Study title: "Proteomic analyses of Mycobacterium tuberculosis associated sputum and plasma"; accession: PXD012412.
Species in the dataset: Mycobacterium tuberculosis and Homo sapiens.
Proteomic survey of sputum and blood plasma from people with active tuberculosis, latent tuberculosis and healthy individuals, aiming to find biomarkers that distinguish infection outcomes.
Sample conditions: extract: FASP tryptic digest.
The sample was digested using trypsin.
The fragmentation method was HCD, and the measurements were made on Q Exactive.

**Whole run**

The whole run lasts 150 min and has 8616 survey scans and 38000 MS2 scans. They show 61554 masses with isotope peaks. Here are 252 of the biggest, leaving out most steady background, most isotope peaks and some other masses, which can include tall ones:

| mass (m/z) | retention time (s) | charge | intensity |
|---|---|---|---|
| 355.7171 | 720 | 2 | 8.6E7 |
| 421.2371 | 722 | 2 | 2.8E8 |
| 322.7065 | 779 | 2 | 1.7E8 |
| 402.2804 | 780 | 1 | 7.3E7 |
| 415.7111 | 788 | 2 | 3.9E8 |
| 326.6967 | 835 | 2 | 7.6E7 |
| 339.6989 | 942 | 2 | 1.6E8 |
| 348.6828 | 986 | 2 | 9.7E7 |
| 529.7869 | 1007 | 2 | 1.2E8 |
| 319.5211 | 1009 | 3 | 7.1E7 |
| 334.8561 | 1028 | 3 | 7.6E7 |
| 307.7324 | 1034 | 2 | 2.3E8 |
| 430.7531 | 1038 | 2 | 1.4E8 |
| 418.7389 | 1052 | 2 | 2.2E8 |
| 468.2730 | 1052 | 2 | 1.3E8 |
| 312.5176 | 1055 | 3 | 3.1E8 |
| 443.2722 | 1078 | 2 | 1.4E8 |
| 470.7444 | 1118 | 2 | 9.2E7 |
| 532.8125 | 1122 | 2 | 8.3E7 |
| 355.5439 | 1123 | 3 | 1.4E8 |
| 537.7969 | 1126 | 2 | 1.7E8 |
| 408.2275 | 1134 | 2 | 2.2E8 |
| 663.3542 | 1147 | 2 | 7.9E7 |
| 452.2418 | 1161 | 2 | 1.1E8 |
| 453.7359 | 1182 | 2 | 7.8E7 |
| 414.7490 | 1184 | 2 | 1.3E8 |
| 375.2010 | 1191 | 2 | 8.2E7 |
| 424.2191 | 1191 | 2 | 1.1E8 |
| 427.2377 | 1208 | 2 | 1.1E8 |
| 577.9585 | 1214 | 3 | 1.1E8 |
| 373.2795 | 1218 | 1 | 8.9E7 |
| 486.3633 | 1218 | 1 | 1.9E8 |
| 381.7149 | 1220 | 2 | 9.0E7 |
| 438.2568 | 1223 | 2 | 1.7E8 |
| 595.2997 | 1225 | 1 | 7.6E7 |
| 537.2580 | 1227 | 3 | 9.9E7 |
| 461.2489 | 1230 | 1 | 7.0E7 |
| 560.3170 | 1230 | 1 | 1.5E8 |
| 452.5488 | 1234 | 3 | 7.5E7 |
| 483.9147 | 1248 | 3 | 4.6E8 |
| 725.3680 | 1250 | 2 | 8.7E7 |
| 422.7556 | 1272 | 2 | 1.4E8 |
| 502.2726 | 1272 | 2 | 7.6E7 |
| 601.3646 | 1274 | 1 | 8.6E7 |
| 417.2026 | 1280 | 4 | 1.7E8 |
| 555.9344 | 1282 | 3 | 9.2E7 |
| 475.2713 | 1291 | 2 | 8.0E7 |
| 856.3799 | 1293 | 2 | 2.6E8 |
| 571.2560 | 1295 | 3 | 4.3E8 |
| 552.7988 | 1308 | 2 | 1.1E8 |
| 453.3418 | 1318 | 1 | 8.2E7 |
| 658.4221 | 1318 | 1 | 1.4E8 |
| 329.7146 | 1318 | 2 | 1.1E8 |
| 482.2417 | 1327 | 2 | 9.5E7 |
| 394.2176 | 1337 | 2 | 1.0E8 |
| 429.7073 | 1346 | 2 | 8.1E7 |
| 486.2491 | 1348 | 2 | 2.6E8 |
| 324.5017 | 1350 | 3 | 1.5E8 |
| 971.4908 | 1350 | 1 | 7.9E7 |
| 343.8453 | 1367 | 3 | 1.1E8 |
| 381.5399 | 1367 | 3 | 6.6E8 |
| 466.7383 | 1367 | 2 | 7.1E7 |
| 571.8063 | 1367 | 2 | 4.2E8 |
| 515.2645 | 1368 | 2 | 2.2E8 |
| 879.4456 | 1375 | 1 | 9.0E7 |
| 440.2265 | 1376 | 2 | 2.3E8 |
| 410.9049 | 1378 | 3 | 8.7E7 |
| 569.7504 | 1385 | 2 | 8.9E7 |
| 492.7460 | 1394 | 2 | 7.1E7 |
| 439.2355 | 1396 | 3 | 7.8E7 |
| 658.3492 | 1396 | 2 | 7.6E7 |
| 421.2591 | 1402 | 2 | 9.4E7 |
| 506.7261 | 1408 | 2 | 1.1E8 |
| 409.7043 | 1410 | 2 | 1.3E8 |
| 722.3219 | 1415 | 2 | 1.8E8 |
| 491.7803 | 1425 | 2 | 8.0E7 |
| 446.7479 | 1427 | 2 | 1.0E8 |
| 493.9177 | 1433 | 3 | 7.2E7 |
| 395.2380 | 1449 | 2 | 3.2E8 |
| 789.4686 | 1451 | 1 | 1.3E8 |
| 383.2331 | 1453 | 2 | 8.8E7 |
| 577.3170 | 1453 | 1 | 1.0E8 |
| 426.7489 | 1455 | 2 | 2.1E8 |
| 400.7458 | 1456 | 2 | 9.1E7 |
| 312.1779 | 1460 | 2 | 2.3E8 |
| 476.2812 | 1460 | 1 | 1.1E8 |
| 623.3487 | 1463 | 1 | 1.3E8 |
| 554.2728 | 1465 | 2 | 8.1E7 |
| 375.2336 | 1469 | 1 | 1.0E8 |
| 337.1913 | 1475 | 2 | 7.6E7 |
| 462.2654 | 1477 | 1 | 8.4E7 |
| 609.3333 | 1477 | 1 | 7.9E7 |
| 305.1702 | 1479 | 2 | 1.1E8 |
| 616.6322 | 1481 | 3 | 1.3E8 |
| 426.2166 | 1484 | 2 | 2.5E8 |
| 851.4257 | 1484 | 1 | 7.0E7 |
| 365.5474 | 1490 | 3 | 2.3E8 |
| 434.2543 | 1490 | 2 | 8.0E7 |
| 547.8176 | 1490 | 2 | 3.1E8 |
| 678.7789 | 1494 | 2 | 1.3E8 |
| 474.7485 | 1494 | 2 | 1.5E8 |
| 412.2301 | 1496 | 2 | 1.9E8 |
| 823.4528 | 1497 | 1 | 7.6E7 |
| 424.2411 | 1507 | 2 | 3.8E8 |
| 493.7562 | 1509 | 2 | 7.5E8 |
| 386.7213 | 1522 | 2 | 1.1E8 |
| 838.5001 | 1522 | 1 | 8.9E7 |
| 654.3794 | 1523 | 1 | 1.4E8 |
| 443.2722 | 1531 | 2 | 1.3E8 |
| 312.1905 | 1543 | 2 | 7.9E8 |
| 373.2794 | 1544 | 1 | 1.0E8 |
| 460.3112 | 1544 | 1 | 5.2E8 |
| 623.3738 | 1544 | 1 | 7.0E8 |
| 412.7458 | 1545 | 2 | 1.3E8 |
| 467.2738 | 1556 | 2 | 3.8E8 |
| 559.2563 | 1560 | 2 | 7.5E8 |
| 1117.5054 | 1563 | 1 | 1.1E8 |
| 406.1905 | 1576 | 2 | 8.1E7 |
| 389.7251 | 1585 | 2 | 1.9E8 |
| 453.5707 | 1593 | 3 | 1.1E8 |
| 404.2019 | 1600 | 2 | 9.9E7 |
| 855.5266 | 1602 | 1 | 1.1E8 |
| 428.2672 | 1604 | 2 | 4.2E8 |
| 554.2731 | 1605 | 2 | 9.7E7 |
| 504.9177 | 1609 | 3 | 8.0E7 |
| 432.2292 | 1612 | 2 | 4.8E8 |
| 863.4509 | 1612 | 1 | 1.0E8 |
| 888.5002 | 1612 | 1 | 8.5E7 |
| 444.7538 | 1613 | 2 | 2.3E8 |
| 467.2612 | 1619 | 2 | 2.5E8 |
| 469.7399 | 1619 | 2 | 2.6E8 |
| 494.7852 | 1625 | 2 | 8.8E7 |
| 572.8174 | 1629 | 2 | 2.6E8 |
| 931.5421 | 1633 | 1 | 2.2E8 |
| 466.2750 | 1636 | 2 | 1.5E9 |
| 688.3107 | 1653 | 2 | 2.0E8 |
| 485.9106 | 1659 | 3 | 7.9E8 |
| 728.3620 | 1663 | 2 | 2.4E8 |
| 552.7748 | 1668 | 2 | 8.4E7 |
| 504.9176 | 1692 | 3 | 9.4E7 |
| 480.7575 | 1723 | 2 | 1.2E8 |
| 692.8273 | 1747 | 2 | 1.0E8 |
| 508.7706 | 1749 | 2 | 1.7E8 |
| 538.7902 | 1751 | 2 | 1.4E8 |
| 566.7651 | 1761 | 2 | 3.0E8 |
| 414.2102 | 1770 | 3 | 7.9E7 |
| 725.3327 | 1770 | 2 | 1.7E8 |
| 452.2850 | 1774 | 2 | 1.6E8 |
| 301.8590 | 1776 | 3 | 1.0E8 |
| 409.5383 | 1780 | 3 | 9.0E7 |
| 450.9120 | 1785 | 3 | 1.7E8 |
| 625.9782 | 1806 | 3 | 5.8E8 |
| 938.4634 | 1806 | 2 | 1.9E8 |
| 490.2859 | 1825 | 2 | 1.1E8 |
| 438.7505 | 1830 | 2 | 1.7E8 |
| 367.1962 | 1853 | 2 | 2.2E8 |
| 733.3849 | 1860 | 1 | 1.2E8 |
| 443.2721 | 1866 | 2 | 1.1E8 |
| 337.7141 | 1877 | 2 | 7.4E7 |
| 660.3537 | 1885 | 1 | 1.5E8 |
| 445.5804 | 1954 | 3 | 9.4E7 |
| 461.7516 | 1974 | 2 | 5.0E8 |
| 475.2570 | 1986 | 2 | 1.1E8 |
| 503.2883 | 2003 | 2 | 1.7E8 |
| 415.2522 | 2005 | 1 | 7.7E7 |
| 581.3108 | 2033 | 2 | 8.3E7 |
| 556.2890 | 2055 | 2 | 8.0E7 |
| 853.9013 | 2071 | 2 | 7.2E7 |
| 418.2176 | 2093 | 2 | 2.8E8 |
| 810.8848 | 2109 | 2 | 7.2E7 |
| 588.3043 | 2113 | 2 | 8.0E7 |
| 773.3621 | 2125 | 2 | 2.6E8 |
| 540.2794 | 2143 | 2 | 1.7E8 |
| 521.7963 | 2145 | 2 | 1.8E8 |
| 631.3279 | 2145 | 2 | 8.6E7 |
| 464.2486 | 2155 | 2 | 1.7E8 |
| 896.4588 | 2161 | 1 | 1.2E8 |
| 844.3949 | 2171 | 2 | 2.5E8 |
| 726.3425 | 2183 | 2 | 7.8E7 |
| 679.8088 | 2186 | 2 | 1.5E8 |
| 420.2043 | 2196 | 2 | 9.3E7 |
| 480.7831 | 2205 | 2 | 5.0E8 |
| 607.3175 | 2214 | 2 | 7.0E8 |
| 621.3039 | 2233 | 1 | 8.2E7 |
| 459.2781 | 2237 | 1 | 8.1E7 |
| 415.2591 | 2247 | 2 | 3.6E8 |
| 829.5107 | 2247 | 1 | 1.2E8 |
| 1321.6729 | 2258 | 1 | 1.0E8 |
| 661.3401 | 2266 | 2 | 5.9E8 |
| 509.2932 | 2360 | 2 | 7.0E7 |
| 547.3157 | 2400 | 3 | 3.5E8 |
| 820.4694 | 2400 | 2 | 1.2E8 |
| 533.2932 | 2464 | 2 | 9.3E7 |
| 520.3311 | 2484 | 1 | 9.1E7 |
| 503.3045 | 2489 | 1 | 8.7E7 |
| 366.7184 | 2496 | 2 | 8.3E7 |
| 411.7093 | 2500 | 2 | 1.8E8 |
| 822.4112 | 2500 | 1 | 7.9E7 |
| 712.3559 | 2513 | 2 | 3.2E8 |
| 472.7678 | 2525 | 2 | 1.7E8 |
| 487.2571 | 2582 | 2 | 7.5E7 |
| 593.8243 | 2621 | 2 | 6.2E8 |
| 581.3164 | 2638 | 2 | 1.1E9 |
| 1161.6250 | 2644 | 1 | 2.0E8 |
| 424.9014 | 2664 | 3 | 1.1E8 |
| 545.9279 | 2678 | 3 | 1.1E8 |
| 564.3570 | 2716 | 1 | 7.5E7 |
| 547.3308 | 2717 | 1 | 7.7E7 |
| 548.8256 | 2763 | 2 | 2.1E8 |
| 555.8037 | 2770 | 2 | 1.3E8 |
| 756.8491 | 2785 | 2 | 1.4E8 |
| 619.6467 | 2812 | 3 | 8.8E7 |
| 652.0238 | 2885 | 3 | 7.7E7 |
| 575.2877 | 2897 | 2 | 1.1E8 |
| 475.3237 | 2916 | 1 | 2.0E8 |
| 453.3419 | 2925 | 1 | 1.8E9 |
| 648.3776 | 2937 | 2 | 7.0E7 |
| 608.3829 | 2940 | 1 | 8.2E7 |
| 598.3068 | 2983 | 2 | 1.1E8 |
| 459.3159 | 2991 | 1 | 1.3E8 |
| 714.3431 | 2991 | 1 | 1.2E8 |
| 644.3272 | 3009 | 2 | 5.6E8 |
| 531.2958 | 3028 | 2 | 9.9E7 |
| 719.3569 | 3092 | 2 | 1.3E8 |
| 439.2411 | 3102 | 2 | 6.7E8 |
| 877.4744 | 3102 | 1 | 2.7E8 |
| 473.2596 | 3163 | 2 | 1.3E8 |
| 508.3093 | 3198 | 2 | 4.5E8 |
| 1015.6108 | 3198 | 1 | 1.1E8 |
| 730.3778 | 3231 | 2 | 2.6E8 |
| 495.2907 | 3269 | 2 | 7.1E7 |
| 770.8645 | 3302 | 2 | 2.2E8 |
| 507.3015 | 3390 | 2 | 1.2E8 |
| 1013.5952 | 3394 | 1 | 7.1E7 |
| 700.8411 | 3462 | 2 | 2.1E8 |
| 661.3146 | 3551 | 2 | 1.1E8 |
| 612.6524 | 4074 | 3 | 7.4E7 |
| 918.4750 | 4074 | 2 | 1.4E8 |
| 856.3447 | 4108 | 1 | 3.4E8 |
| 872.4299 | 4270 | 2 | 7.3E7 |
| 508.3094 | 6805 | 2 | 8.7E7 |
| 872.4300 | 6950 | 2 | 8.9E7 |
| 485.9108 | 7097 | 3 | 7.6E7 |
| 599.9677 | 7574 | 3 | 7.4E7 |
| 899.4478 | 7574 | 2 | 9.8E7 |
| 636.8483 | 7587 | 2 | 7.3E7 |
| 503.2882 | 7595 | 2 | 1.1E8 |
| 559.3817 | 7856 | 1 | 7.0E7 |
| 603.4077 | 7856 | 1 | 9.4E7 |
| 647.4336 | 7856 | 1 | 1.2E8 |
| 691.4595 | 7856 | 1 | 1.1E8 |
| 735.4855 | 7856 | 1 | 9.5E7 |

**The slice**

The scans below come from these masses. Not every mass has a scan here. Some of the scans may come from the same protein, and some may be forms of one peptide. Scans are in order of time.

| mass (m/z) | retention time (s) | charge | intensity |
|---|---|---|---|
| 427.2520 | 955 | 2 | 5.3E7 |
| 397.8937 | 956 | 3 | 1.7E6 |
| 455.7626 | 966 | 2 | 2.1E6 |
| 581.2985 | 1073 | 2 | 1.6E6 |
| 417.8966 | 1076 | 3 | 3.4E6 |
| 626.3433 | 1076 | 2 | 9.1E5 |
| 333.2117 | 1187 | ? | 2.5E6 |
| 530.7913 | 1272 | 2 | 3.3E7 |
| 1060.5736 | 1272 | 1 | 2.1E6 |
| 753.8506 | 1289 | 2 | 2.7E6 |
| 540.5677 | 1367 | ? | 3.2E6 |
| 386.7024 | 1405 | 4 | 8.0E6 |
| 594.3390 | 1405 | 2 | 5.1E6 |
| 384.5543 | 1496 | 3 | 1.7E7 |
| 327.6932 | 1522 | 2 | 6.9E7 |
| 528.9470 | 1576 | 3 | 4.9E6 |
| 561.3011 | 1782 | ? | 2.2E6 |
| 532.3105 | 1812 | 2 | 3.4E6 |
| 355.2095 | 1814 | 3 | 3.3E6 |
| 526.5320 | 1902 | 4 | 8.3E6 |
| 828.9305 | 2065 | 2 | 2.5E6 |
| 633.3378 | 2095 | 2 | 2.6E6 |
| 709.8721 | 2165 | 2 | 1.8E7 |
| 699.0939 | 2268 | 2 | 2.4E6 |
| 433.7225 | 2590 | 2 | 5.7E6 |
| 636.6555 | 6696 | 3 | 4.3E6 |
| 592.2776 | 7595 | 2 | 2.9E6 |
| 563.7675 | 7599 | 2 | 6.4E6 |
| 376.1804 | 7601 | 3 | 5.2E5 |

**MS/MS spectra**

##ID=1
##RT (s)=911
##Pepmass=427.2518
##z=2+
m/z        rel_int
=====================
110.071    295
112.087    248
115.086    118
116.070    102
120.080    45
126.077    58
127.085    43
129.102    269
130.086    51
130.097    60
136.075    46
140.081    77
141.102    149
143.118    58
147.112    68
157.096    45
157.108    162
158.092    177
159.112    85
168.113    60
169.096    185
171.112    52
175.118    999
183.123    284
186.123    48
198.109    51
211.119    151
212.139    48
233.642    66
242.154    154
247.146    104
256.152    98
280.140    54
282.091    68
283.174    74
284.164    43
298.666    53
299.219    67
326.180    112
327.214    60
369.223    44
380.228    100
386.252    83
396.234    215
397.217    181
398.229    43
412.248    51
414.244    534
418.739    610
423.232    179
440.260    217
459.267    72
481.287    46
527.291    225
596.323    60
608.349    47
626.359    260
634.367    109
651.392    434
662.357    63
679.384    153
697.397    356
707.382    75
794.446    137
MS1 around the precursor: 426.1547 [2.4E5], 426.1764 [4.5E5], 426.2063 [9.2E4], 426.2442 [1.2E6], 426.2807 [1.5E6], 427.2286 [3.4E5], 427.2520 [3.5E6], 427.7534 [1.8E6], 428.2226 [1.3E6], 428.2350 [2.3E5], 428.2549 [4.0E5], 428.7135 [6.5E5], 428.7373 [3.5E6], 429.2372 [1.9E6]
Peaks accounted for: 112.09 [Imm-R-17], 141.10 [int PA-28], 143.12 [int AV-28], 157.11 [y1-18], 158.09 [y1-17], 169.10 [int PA], 171.11 [int AV], 175.12 [y1], 211.12 [b2-17], 247.15 [b5-18^2], 256.15 [b5^2], 299.22 [a3], 326.18 [y3-17], 327.21 [b3], 386.25 [a4], 396.23 [b4-18], 397.22 [b4-17], 414.24 [b4], 418.74 [parent-17^2], 423.23 [y4-17], 440.26 [y4], 527.29 [y5], 608.35 [b6], 626.36 [y6], 651.39 [a7], 662.36 [b7-17], 679.38 [b7], 697.40 [y7]
Proposed sequence: RAVSPPAR
Reliability: 99%
From: Cysteine-rich secretory protein 3 (CRISP3, P54108)

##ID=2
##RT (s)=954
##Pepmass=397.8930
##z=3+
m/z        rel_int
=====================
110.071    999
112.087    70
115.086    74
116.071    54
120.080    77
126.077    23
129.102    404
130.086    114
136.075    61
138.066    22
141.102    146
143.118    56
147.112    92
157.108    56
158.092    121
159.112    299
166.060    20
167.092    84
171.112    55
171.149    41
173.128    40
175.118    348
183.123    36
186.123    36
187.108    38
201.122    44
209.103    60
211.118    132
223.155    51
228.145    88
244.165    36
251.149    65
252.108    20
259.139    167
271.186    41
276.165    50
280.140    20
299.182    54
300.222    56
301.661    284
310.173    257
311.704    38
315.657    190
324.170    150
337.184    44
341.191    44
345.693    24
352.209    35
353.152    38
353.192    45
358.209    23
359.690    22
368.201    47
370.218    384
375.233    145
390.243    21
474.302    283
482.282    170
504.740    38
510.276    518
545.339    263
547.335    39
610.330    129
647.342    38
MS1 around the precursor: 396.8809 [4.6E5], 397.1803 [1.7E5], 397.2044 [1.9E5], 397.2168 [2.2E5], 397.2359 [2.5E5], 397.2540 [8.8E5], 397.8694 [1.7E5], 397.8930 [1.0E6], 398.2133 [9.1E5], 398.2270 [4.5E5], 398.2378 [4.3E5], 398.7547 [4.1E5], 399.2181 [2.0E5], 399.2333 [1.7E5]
Peaks accounted for: 110.07 [Imm-H], 112.09 [Imm-R-17], 143.12 [int AV-28], 157.11 [y1-18], 158.09 [y1-17], 171.11 [int AV], 173.13 [int VT-28], 175.12 [y1], 201.12 [int VT], 209.10 [int HA], 211.12 [b2-17], 228.15 [b2], 252.11 [int NH], 259.14 [y2-17], 271.19 [a3], 276.17 [y2], 299.18 [b3], 315.66 [b6-17^2], 324.17 [b6^2], 358.21 [y3-17], 359.69 [b7^2], 375.23 [y3], 474.30 [y4], 482.28 [a5], 510.28 [b5], 545.34 [y5]
Proposed sequence: ARAPNHAVVTR
Reliability: 99%
From: Serotransferrin (TF, P02787)

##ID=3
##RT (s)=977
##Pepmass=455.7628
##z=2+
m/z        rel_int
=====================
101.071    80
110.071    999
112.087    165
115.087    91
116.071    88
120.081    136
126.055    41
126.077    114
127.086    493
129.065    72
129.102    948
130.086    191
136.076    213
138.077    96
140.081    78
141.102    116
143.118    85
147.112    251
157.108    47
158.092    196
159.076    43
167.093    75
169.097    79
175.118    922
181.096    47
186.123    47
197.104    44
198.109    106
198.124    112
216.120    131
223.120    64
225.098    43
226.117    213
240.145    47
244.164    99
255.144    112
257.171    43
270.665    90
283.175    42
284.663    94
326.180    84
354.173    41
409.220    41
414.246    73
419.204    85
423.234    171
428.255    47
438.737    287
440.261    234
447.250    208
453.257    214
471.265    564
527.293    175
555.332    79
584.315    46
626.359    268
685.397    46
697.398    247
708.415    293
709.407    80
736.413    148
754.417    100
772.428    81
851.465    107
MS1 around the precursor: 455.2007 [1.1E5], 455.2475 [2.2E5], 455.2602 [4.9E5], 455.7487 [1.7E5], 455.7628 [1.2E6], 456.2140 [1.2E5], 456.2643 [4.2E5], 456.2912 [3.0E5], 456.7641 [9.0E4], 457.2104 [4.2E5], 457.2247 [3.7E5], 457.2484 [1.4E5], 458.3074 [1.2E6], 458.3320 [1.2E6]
Compared with scan 1, the neutral mass is about 57.02 Da heavier. Shared peaks include that scan's y1, y4, y5, y6 and y7. Shifted by that mass, divided by the ion's charge: scan 1's b4 to 471.27, b5^2 to 284.66, b7 to 736.41.
Peaks accounted for: 112.09 [Imm-R-17], 157.11 [y1-18], 158.09 [y1-17], 175.12 [y1], 255.14 [y5-18^2], 257.17 [a2], 284.66 [b5^2], 326.18 [y3-17], 423.23 [y4-17], 440.26 [y4], 447.25 [parent-17^2], 453.26 [b4-18], 471.27 [b4], 527.29 [y5], 626.36 [y6], 697.40 [y7], 708.42 [a7], 736.41 [b7]
Proposed sequence: [Carbamidomethyl]-RAVSPPAR
Reliability: 70%
Alternative assignments: something else, probability 30%
From: Cysteine-rich secretory protein 3 (CRISP3, P54108), if the peptide is right

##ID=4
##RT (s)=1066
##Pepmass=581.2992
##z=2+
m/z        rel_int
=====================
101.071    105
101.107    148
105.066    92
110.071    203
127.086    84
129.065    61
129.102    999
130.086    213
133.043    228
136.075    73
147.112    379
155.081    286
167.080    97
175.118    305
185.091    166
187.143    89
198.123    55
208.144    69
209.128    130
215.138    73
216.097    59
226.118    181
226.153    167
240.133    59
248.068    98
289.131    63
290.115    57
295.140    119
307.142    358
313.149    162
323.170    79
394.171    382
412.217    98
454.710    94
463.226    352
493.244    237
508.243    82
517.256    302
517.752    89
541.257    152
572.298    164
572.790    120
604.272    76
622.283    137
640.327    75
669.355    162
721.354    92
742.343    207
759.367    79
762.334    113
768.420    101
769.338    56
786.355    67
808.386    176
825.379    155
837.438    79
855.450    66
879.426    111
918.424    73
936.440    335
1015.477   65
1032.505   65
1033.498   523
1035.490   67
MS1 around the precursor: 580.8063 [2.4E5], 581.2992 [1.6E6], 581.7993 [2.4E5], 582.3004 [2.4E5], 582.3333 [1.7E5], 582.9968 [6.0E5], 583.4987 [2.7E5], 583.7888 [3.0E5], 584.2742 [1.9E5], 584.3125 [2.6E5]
Peaks accounted for: 101.11 [Imm-K], 129.10 [y1-18], 130.09 [y1-17], 133.04 [Imm-C(cam)], 147.11 [y1], 216.10 [int GAS], 226.12 [int PGA], 289.13 [y2-18], 290.12 [y2-17], 307.14 [y2], 313.15 [int PGAS], 394.17 [y3], 412.22 [int PGASV], 493.24 [y4], 508.24 [b10^2], 541.26 [b6], 572.30 [parent-18^2], 572.79 [parent-17^2], 669.36 [b7], 768.42 [b8], 837.44 [b9-18], 855.45 [b9], 1015.48 [b10]
Proposed sequence: Q[Deamidated]PGASVKVSC[Carbamidomethyl]K
Reliability: 35%
Alternative assignments: something else, probability 65%
From: Probable non-functional immunoglobulin heavy variable 7-81 (IGHV7-81, A0A0B4J1V7), if the peptide is right

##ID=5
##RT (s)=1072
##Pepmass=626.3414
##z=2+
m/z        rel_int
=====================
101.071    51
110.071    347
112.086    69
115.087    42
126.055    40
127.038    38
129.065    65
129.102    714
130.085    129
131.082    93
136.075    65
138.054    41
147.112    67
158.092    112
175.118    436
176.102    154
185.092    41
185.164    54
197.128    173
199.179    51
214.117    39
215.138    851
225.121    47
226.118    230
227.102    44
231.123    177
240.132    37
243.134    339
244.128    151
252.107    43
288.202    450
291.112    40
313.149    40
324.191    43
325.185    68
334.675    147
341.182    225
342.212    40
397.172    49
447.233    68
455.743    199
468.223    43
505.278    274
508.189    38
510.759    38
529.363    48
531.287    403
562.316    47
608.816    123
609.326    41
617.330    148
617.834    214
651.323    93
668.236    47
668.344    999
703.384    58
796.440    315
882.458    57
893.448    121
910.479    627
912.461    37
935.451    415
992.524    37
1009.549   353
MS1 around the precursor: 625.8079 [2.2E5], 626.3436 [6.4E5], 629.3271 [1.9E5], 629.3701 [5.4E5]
Peaks accounted for: 110.07 [Imm-H], 112.09 [Imm-R-17], 158.09 [y1-17], 175.12 [y1], 214.12 [int VN], 215.14 [a2], 225.12 [b2-18], 243.13 [b2], 252.11 [int HN], 288.20 [y2], 324.19 [b3-18], 334.68 [y5^2], 342.21 [int VNK], 447.23 [y7-17^2], 455.74 [y7^2], 505.28 [y8^2], 531.29 [y4], 617.33 [parent-18^2], 617.83 [parent-17^2], 651.32 [y5-17], 668.34 [y5], 703.38 [b6-18], 796.44 [y6], 893.45 [y7-17], 910.48 [y7], 992.52 [y8-17], 1009.55 [y8]
Proposed sequence: EIVNKHNELR
Reliability: 99%
From: Cysteine-rich secretory protein 3 (CRISP3, P54108) (or a close relative)

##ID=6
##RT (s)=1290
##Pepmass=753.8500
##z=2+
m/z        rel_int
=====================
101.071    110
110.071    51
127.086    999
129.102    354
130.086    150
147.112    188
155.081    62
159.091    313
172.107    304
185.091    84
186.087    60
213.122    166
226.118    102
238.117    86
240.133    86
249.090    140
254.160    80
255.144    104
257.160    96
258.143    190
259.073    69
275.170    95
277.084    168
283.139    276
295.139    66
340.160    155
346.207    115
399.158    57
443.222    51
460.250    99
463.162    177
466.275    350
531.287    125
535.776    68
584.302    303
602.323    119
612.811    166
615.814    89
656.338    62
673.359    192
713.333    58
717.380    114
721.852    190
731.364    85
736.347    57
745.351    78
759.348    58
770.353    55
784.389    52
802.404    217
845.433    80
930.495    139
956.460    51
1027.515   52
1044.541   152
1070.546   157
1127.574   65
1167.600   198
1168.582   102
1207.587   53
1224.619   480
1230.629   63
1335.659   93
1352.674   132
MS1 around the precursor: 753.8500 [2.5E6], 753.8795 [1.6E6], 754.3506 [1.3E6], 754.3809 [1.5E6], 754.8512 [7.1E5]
Peaks accounted for: 101.07 [Imm-Q], 129.10 [y1-18], 130.09 [y1-17], 147.11 [y1], 159.09 [Imm-W], 249.09 [a2], 257.16 [y2-18], 258.14 [y2-17], 259.07 [b2-18], 275.17 [y2], 277.08 [b2], 346.21 [y3], 443.22 [y4-17], 460.25 [y4], 463.16 [b3], 531.29 [y5], 602.32 [y6], 615.81 [y11^2], 656.34 [y7-17], 673.36 [y7], 721.85 [parent-64^2], 784.39 [y8-18], 802.40 [y8], 930.50 [y9], 1027.52 [y10-17], 1044.54 [y10], 1230.63 [y11]
Proposed sequence: M[Oxidation]EWNKEAAANAQK
Reliability: 99%
From: Cysteine-rich secretory protein 3 (CRISP3, P54108)

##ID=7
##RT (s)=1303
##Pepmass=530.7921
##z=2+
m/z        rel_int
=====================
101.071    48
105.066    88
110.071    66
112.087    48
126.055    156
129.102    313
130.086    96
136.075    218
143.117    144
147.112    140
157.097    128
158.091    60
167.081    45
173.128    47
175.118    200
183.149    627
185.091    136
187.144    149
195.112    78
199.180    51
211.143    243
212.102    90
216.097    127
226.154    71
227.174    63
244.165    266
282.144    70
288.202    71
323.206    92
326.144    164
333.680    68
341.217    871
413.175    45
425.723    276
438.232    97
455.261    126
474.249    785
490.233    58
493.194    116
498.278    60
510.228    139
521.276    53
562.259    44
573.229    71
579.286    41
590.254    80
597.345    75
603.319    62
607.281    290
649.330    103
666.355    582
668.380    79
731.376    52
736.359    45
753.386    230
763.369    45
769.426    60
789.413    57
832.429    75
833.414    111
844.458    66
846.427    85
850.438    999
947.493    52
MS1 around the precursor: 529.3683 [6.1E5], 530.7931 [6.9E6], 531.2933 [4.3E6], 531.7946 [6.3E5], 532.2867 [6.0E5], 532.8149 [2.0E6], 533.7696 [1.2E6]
Peaks accounted for: 129.10 [y1-18], 130.09 [y1-17], 147.11 [y1], 157.10 [int PS-28], 167.08 [int PS-18], 183.15 [a2], 185.09 [int PS], 195.11 [int PP], 211.14 [b2], 212.10 [int PN], 226.15 [y2-18], 244.17 [y2], 282.14 [int PPS], 323.21 [y3-18], 326.14 [int PNN], 333.68 [y6^2], 341.22 [y3], 413.18 [int SPNN], 425.72 [y8^2], 438.23 [y4-17], 455.26 [y4], 474.25 [y9^2], 510.23 [int PSPNN], 607.28 [int PPSPNN], 649.33 [y6-17], 666.36 [y6], 736.36 [y7-17], 753.39 [y7], 832.43 [y8-18], 833.41 [y8-17], 850.44 [y8], 947.49 [y9]
Proposed sequence: LPPSPNNPPK
Reliability: 99%
From: Mucin-7 (MUC7, Q8TAX7)

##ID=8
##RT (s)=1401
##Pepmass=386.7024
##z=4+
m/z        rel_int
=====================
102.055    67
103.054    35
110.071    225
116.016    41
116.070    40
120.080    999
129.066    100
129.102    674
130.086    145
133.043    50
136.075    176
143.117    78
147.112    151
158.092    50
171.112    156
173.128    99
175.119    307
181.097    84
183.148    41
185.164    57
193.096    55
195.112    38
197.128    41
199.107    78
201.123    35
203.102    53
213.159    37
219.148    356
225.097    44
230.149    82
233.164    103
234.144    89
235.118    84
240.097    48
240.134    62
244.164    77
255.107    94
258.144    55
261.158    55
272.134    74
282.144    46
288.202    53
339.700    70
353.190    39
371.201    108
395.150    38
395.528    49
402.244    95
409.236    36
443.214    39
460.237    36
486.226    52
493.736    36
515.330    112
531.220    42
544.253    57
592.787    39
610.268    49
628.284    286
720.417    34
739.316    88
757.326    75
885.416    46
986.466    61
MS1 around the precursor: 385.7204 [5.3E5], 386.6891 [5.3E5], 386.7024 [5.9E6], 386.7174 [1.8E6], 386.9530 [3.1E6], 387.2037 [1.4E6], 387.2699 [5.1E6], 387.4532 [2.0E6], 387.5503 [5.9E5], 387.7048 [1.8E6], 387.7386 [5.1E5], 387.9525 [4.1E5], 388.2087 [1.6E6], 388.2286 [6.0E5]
Peaks accounted for: 102.06 [Imm-E], 110.07 [Imm-H], 120.08 [Imm-F], 129.10 [y1-18], 130.09 [y1-17], 133.04 [Imm-C(cam)], 147.11 [y1], 171.11 [int PT-28], 181.10 [int PT-18], 197.13 [int VP], 199.11 [int PT], 203.10 [int TT], 225.10 [int HS], 230.15 [int TK], 233.16 [a2], 234.14 [y2], 240.13 [int KE-18], 258.14 [int KE], 261.16 [b2], 353.19 [y3-18], 371.20 [y3], 395.15 [int PC[Carbamidomethyl]H], 395.53 [y10^3], 443.21 [y7^2], 460.24 [int TTKE], 493.74 [y8^2], 592.79 [y10^2], 610.27 [y5-18], 628.28 [y5], 739.32 [y6-18], 757.33 [y6], 885.42 [y7], 986.47 [y8]
Proposed sequence: IFVPTTKEPC[Carbamidomethyl]HSK
Reliability: 99%
From: Small proline-rich protein 3 (SPRR3, Q9UBC9)

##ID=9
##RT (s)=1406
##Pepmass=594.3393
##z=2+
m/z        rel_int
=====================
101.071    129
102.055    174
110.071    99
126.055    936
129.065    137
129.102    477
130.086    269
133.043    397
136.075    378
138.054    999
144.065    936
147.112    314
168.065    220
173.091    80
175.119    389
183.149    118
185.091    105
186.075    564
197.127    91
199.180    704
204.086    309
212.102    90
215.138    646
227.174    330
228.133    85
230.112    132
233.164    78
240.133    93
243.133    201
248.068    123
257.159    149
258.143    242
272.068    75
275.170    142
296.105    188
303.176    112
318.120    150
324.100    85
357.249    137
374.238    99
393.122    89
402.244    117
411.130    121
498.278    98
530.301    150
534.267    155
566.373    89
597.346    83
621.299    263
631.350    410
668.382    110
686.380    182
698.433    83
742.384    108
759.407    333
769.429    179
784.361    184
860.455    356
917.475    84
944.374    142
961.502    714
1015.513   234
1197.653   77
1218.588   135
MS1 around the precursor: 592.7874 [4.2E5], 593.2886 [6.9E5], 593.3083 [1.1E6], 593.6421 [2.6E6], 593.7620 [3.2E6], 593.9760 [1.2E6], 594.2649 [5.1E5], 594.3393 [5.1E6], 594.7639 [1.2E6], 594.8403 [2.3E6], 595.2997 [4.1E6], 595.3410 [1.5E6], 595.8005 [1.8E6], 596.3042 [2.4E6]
Peaks accounted for: 101.07 [Imm-Q], 175.12 [y1], 199.18 [a2], 227.17 [b2], 303.18 [y2], 402.24 [y3], 530.30 [y4], 631.35 [y5], 742.38 [y6-17], 759.41 [y6], 860.46 [y7], 961.50 [y8]
Proposed sequence: LLTTQTQVQR
Reliability: 99%
From: Cysteine-rich secretory protein 3 (CRISP3, P54108)

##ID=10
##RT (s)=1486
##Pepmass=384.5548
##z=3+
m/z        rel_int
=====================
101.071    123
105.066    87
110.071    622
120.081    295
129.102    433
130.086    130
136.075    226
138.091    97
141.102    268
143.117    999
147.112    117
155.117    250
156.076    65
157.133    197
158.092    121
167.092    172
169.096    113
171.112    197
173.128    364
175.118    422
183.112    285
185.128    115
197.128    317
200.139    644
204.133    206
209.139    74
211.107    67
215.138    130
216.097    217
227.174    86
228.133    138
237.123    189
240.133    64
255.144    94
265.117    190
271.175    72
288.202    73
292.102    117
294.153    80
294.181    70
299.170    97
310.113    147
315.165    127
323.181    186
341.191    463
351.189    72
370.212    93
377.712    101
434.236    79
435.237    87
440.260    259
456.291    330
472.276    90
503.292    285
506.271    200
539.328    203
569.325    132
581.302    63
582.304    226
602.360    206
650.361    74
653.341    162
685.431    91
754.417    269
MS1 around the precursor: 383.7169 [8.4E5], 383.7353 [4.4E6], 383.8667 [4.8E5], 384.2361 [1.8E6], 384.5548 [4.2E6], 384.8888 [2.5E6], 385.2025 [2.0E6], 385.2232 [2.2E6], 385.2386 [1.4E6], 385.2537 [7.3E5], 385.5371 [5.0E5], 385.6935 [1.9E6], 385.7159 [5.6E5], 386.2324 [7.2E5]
Peaks accounted for: 101.07 [Imm-Q], 110.07 [Imm-H], 129.10 [y1-18], 130.09 [y1-17], 147.11 [y1], 200.14 [a2], 211.11 [b2-17], 228.13 [b2], 271.18 [a3], 299.17 [b3], 315.17 [int VSQ], 323.18 [y2-18], 341.19 [y2], 377.71 [y6^2], 440.26 [y3], 539.33 [y4], 650.36 [y5-17], 754.42 [y6]
Proposed sequence: NLAVSQVVH[Carbamidomethyl]K
Reliability: 75%
Alternative assignments: something else, probability 25%
From: Alpha-1-antichymotrypsin (SERPINA3, P01011), if the peptide is right

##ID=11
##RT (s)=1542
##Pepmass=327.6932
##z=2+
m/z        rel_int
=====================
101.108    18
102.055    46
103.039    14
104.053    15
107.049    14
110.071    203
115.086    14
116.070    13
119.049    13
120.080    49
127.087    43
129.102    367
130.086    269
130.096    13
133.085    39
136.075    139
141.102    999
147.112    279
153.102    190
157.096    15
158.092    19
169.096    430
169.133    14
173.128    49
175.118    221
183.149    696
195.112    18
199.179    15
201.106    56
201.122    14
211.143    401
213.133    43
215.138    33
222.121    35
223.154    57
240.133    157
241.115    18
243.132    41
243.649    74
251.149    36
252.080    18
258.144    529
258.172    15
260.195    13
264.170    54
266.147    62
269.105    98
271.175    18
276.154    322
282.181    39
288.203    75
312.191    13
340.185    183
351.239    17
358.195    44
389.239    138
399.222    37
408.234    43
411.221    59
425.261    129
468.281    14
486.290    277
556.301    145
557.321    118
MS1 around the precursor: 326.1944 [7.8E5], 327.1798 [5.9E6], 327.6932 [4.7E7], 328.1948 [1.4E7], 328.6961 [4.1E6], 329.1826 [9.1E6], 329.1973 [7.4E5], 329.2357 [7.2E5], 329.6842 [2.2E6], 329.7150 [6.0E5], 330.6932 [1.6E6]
Peaks accounted for: no ion series assigned
Proposed sequence: no confident match

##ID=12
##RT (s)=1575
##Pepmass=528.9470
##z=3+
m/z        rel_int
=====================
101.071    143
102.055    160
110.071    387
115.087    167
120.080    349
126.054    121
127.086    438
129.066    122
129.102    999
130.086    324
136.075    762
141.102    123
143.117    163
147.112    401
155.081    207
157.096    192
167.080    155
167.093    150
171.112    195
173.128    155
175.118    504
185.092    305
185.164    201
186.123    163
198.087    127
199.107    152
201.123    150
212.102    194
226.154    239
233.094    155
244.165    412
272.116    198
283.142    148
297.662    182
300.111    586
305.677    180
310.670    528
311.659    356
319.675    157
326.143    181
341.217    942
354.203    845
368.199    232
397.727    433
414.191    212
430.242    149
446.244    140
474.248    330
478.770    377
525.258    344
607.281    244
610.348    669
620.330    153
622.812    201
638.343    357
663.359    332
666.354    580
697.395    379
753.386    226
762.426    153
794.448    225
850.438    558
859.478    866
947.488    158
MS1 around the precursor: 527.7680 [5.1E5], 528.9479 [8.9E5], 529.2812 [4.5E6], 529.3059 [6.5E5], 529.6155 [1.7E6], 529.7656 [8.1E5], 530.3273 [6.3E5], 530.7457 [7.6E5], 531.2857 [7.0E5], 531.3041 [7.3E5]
Against scan 7, this peptide measures about 524.25 Da heavier. Recurring here: that scan's y1, y2, y3, y6, y7, y8, y9 and y9^2.
Peaks accounted for: 129.10 [y1-18], 130.09 [y1-17], 147.11 [y1], 171.11 [y3^2], 226.15 [y2-18], 244.17 [y2], 272.12 [a2], 300.11 [b2], 310.67 [b5-18^2], 319.68 [b5^2], 326.14 [int PNN], 341.22 [y3], 368.20 [b6^2], 474.25 [y9^2], 525.26 [b4], 607.28 [int PPSPNN], 610.35 [a5], 620.33 [b5-18], 622.81 [b11^2], 638.34 [b5], 666.35 [y6], 753.39 [y7], 850.44 [y8], 947.49 [y9]
Proposed sequence: C[Pyro-carbamidomethyl]RPKLPPSPNNPPK
Reliability: 75%
Alternative assignments: something else, probability 25%
From: Mucin-7 (MUC7, Q8TAX7), if the peptide is right

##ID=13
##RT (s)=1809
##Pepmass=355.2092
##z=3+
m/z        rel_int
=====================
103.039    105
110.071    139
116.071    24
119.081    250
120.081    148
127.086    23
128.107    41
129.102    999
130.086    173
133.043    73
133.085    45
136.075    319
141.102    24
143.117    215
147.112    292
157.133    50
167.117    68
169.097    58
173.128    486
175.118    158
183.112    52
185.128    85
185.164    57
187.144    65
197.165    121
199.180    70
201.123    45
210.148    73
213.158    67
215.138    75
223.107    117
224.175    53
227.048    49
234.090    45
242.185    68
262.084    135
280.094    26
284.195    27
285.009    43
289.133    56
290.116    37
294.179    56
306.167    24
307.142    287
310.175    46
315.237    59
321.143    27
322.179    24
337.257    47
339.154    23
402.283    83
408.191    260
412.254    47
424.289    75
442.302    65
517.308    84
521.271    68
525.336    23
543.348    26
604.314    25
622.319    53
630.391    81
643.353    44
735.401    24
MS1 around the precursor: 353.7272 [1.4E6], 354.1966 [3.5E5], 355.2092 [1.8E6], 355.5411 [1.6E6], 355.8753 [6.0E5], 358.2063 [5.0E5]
Peaks accounted for: 129.10 [y1-18], 130.09 [y1-17], 133.04 [Imm-C(cam)], 147.11 [y1], 173.13 [a2], 183.11 [b2-18], 201.12 [b2], 289.13 [y2-18], 290.12 [y2-17], 307.14 [y2], 408.19 [y3], 424.29 [b4-18], 442.30 [b4], 521.27 [y4], 525.34 [b5-18], 543.35 [b5], 604.31 [y5-18], 622.32 [y5], 735.40 [y6]
Proposed sequence: SLKLTLTC[Carbamidomethyl]K
Reliability: 99%
From: Cysteine-rich secretory protein 3 (CRISP3, P54108)

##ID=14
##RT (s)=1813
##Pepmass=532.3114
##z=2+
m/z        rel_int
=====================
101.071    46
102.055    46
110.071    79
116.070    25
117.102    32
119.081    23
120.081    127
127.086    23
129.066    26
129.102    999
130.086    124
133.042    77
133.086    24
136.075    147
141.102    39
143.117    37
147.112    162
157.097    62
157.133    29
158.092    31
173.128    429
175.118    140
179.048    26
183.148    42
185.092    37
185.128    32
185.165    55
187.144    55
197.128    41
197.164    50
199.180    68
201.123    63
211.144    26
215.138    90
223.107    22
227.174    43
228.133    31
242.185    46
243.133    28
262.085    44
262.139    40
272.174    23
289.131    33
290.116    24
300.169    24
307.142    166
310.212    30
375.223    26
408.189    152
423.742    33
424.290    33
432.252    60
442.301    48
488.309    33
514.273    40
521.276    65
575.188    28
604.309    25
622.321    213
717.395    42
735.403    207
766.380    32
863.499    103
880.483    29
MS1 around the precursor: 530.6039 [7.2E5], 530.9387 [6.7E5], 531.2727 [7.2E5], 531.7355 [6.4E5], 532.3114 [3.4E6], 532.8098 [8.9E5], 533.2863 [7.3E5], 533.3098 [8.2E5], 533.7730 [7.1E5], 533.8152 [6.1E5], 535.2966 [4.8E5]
Same neutral mass as scan 13, in a different charge state and at about the same time. Recurring here: scan 13's b2, b4, y1, y2, y3, y4, y5 and y6.
Peaks accounted for: 129.10 [y1-18], 130.09 [y1-17], 133.04 [Imm-C(cam)], 147.11 [y1], 173.13 [a2], 201.12 [b2], 289.13 [y2-18], 290.12 [y2-17], 307.14 [y2], 408.19 [y3], 423.74 [y7-17^2], 424.29 [b4-18], 432.25 [y7^2], 442.30 [b4], 521.28 [y4], 604.31 [y5-18], 622.32 [y5], 717.40 [y6-18], 735.40 [y6], 863.50 [y7]
Proposed sequence: SLKLTLTC[Carbamidomethyl]K
Reliability: 99%
From: Cysteine-rich secretory protein 3 (CRISP3, P54108)

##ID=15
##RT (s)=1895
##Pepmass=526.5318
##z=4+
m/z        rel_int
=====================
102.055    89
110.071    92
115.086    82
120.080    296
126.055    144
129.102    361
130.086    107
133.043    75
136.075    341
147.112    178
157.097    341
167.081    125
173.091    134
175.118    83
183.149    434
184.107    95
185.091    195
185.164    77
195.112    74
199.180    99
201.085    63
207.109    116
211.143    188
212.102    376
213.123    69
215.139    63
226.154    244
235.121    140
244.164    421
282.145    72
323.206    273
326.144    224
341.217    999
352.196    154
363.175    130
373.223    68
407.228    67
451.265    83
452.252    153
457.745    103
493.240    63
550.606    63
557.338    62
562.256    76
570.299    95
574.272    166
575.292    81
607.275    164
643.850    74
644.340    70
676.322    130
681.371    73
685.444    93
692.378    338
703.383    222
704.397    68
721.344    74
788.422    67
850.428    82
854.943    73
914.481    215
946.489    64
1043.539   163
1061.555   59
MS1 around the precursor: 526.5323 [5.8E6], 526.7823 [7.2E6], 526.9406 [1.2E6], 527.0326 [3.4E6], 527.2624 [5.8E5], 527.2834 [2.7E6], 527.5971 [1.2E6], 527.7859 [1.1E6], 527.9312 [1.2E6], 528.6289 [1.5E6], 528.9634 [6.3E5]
Compared with scan 7, this peptide measures about 1042.53 Da heavier. The peaks in common include that scan's b2, y1, y2 and y3. Shifted by that mass, divided by the ion's charge: that scan's y6^2 to 854.94 (y15^2 here).
Peaks accounted for: 110.07 [Imm-H], 120.08 [Imm-F], 129.10 [y1-18], 130.09 [y1-17], 147.11 [y1], 157.10 [int PS-28], 167.08 [int PS-18], 183.15 [a2], 184.11 [int PN-28], 185.09 [int PS], 195.11 [int PP], 211.14 [b2], 212.10 [int PN], 226.15 [y2-18], 244.16 [y2], 282.15 [int PPS], 323.21 [y3-18], 326.14 [int PNN], 341.22 [y3], 352.20 [y6^2], 363.18 [int PHQ], 373.22 [int PKF], 451.27 [y4-18], 452.25 [y4-17], 457.75 [y8^2], 493.24 [int PPSPN], 570.30 [y15^3], 574.27 [int PNPHQ], 643.85 [b12^2], 681.37 [int PPKFPN], 692.38 [y12^2], 703.38 [y6], 854.94 [y15^2], 914.48 [b9], 1061.56 [y9]
Proposed sequence: LPPSPNNPPKFPNPHQPPK
Reliability: 99%
From: Mucin-7 (MUC7, Q8TAX7)

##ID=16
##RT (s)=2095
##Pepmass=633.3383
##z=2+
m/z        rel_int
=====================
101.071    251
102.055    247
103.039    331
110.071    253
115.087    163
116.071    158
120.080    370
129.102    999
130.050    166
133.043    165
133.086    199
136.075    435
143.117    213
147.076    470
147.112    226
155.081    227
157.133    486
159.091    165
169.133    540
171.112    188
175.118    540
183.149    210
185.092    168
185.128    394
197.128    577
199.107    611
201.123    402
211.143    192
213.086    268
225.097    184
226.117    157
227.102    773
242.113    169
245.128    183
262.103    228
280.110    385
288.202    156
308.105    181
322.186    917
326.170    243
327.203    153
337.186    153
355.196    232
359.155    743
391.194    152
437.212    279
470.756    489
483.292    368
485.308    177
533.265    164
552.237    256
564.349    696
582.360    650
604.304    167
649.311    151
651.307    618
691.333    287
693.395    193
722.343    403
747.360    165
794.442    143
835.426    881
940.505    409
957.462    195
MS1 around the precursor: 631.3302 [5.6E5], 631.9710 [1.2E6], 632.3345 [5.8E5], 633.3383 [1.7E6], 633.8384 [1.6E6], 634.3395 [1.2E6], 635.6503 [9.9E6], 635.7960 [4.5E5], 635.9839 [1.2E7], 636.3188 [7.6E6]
Peaks accounted for: 101.07 [Imm-Q], 102.06 [Imm-E], 130.05 [y1-17], 147.08 [y1], 169.13 [a2], 197.13 [b2], 262.10 [y2], 326.17 [b3], 359.16 [y3], 470.76 [y9^2], 940.51 [y9]
Proposed sequence: VPEPGSIKVPDQ
Reliability: 70%
Alternative assignments: something else, probability 30%
From: Small proline-rich protein 3 (SPRR3, Q9UBC9), if the peptide is right

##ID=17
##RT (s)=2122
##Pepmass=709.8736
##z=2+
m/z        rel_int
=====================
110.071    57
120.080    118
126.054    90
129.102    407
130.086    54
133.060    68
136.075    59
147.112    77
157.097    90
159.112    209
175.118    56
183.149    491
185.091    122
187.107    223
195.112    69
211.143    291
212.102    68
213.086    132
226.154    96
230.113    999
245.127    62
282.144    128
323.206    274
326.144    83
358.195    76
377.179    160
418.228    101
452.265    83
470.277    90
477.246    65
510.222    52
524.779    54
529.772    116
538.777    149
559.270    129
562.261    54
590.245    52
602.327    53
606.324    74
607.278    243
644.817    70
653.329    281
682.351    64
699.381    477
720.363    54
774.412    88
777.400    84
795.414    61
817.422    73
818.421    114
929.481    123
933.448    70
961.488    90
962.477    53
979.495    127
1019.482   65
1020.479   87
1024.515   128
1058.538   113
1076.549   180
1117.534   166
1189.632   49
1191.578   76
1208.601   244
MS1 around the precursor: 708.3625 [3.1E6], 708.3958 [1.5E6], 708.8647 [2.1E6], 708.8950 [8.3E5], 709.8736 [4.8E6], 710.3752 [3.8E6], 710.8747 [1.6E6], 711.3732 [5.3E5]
Relative to scan 7, this peptide measures about 358.16 Da heavier. Shared peaks include scan 7's b2. Moved by the same mass, divided by the ion's charge: that scan's y2 to 602.33 (y5 here), y3 to 699.38 (y6 here), y6 to 1024.52 (y9 here), y8 to 1208.60 (y11 here), y9^2 to 653.33 (y12^2 here).
Peaks accounted for: 120.08 [Imm-F], 133.06 [y1], 157.10 [int PS-28], 183.15 [a2], 185.09 [int PS], 195.11 [int PP], 211.14 [b2], 212.10 [y2-18], 213.09 [y2-17], 226.15 [int PK], 230.11 [y2], 245.13 [int FP], 282.14 [int PPS], 323.21 [int PPK], 326.14 [int PNN], 377.18 [y3], 470.28 [int PPKF], 602.33 [y5], 606.32 [b6], 607.28 [int PPSPNN], 644.82 [y12-17^2], 653.33 [y12^2], 682.35 [y6-17], 699.38 [y6], 720.36 [b7], 817.42 [b8], 1024.52 [y9], 1189.63 [b11], 1191.58 [y11-17], 1208.60 [y11]
Proposed sequence: LPPSPNNPPKFPN
Reliability: 99%
From: Mucin-7 (MUC7, Q8TAX7)

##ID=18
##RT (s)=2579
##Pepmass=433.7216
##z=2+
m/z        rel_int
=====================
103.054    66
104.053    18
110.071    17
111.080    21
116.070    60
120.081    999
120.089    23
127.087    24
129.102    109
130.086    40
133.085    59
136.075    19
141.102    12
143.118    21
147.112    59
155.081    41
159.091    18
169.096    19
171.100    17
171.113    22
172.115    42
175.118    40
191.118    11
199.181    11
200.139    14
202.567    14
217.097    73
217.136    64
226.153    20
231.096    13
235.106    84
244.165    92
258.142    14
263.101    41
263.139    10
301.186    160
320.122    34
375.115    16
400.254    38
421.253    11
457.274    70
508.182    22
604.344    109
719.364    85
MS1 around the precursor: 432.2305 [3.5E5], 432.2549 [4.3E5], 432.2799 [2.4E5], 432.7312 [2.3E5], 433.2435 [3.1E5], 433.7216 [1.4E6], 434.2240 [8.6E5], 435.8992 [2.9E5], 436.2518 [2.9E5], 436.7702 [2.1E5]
Peaks accounted for: 120.08 [Imm-F], 127.09 [int GP-28], 129.10 [y1-18], 130.09 [y1-17], 147.11 [y1], 155.08 [int GP], 226.15 [y2-18], 235.11 [a2], 244.17 [y2], 263.10 [b2], 301.19 [y3], 320.12 [int DFG], 400.25 [y4], 457.27 [y5], 604.34 [y6], 719.36 [y7]
Proposed sequence: FDFGVGPK
Reliability: 99%
From: Cysteine-rich secretory protein 3 (CRISP3, P54108)

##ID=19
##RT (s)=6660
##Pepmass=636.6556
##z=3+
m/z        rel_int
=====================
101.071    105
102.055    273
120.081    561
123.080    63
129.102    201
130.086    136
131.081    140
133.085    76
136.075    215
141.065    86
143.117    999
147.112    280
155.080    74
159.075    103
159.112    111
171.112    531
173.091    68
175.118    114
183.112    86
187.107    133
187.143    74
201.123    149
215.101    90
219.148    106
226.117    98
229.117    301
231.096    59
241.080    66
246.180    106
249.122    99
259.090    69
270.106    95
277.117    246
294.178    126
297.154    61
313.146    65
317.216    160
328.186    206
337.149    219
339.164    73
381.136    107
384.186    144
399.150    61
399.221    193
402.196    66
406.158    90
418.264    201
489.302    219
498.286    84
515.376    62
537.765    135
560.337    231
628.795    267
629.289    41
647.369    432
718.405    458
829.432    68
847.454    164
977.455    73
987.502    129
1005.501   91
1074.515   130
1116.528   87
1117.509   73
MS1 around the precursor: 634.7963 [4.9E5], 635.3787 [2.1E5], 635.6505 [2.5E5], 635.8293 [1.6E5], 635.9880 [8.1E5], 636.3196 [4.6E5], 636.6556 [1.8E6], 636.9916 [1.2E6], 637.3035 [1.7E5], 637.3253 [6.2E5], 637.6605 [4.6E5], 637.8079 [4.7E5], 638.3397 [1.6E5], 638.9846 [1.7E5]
Peaks accounted for: 102.06 [Imm-E], 120.08 [Imm-F], 129.10 [y1-18], 130.09 [y1-17], 131.08 [int GT-28], 141.07 [int GT-18], 143.12 [a2], 147.11 [y1], 155.08 [int AT-18], 159.08 [int GT], 159.11 [y3^2], 171.11 [b2], 173.09 [int AT], 187.11 [int DV-28], 201.12 [y4-17^2], 215.10 [int DV], 229.12 [int LD], 231.10 [int TE], 241.08 [int EE-18], 246.18 [y2], 249.12 [int FE-28], 259.09 [int EE], 277.12 [int FE], 317.22 [y3], 328.19 [int VLD], 399.22 [b4], 406.16 [int FEE], 418.26 [y4], 489.30 [y5], 498.29 [b5], 560.34 [y6], 647.37 [y7], 718.41 [y8], 829.43 [y9-18], 847.45 [y9], 987.50 [y11-18]
Proposed sequence: AVLDVFEEGTEASAATAVK
Reliability: 99%
From: Alpha-1-antichymotrypsin (SERPINA3, P01011)

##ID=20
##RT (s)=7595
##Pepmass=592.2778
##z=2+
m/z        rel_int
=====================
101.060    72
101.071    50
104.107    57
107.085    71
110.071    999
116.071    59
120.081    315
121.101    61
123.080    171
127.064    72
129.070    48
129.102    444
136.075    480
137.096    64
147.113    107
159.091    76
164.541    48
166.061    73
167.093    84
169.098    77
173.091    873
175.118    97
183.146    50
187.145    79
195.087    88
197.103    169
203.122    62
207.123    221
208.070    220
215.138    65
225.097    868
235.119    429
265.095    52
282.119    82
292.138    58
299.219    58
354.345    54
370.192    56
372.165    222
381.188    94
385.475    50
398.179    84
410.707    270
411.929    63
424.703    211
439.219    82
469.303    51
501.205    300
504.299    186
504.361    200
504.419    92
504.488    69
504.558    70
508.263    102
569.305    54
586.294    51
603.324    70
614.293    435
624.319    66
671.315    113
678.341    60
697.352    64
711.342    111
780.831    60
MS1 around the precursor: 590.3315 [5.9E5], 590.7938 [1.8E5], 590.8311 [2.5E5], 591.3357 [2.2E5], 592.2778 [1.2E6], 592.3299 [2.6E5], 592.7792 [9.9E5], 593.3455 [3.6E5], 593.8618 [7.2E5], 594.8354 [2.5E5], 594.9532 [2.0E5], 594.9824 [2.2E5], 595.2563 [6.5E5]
Peaks accounted for: 110.07 [Imm-H], 120.08 [Imm-F], 136.08 [Imm-Y], 173.09 [y2], 197.10 [a2], 207.12 [int PH-28], 225.10 [b2], 235.12 [int PH], 372.17 [b3], 398.18 [int PHY], 424.70 [b7^2], 501.21 [b4], 586.29 [a5], 614.29 [b5], 711.34 [b6]
Proposed sequence: SHFELPHYPG
Reliability: 99%
From: Mucin-7 (MUC7, Q8TAX7)

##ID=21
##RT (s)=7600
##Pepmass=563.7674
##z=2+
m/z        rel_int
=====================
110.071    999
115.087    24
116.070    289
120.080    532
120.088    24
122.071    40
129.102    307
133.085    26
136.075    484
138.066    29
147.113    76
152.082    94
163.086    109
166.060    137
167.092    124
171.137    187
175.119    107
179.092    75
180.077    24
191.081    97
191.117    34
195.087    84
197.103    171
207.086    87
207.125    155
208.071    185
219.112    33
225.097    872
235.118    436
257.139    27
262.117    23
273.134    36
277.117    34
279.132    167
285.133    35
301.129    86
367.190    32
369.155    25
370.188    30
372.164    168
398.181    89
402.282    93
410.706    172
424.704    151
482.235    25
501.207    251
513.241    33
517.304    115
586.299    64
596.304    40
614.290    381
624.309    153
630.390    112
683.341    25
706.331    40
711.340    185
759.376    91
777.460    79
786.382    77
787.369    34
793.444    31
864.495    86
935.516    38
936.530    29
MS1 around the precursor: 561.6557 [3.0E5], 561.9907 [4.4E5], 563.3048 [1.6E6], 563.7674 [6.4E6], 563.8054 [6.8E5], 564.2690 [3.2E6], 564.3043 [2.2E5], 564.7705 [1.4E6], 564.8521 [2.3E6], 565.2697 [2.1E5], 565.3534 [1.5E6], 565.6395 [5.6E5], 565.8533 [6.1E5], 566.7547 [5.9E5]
Relative to scan 20, the neutral mass is about 57.02 Da lighter. Recurring here: that scan's b2, b3, b4, b5, b6 and b7^2. Moved by the same mass: that scan's y2 to 116.07 (y1 here).
Peaks accounted for: 110.07 [Imm-H], 116.07 [y1], 120.08 [Imm-F], 136.08 [Imm-Y], 197.10 [a2], 207.09 [b2-18], 207.13 [int PH-28], 225.10 [b2], 235.12 [int PH], 257.14 [int HF-28], 273.13 [int HY-28], 277.12 [int FE], 279.13 [y2], 285.13 [int HF], 301.13 [int HY], 372.16 [b3], 398.18 [y3-18], 424.70 [b7^2], 501.21 [b4], 513.24 [y4], 586.30 [a5], 614.29 [b5], 711.34 [b6]
Proposed sequence: SHFELPHYP
Reliability: 99%
From: Mucin-7 (MUC7, Q8TAX7)

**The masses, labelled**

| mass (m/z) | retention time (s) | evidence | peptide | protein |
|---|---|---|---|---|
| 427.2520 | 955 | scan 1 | RAVSPPAR | CRISP3 |
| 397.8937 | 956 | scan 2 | ARAPNHAVVTR | TF |
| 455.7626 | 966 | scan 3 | [Carbamidomethyl]-RAVSPPAR (uncertain) | CRISP3, if the peptide is right |
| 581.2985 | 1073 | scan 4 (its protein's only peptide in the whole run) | Q[Deamidated]PGASVKVSC[Carbamidomethyl]K (only a guess) | IGHV7-81, if the peptide is right (rests on one peptide) |
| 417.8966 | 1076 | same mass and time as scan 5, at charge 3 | EIVNKHNELR | CRISP3 (or a close relative) |
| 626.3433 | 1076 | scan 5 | EIVNKHNELR | CRISP3 (or a close relative) |
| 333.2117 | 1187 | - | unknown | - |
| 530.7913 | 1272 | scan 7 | LPPSPNNPPK | MUC7 |
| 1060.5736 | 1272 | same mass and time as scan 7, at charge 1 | LPPSPNNPPK | MUC7 |
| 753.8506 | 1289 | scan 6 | M[Oxidation]EWNKEAAANAQK | CRISP3 |
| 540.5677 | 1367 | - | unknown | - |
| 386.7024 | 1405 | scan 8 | IFVPTTKEPC[Carbamidomethyl]HSK | SPRR3 |
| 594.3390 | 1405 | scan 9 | LLTTQTQVQR | CRISP3 |
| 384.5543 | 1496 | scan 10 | NLAVSQVVH[Carbamidomethyl]K (uncertain) | SERPINA3, if the peptide is right |
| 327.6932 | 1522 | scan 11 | unknown | - |
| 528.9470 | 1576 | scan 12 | C[Pyro-carbamidomethyl]RPKLPPSPNNPPK (uncertain) | MUC7, if the peptide is right |
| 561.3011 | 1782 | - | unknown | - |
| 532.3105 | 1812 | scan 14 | SLKLTLTC[Carbamidomethyl]K | CRISP3 |
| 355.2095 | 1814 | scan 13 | SLKLTLTC[Carbamidomethyl]K | CRISP3 |
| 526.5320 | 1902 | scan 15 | LPPSPNNPPKFPNPHQPPK | MUC7 |
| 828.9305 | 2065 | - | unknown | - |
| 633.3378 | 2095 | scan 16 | VPEPGSIKVPDQ (uncertain) | SPRR3, if the peptide is right |
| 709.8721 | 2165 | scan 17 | LPPSPNNPPKFPN | MUC7 |
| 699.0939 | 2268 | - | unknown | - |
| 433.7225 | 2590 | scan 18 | FDFGVGPK | CRISP3 |
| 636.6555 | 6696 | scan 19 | AVLDVFEEGTEASAATAVK | SERPINA3 |
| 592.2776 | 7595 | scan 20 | SHFELPHYPG | MUC7 |
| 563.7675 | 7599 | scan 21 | SHFELPHYP | MUC7 |
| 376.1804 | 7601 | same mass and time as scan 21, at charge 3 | SHFELPHYP | MUC7 |

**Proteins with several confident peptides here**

- Scans 1, 5, 6, 9, 13, 14 and 18: 6 peptides of Cysteine-rich secretory protein 3 (CRISP3, P54108). These scans cover residues 31-58, 63-75, 123-130 and 218-226 of its 245 residues. 1 of the peptides could also come from a close relative. Scan 3 may belong here too.
- Scans 7, 15, 17, 20 and 21: 5 peptides of Mucin-7 (MUC7, Q8TAX7). These scans cover residues 41-50 and 74-92 of its 377 residues. Scan 12 may belong here too.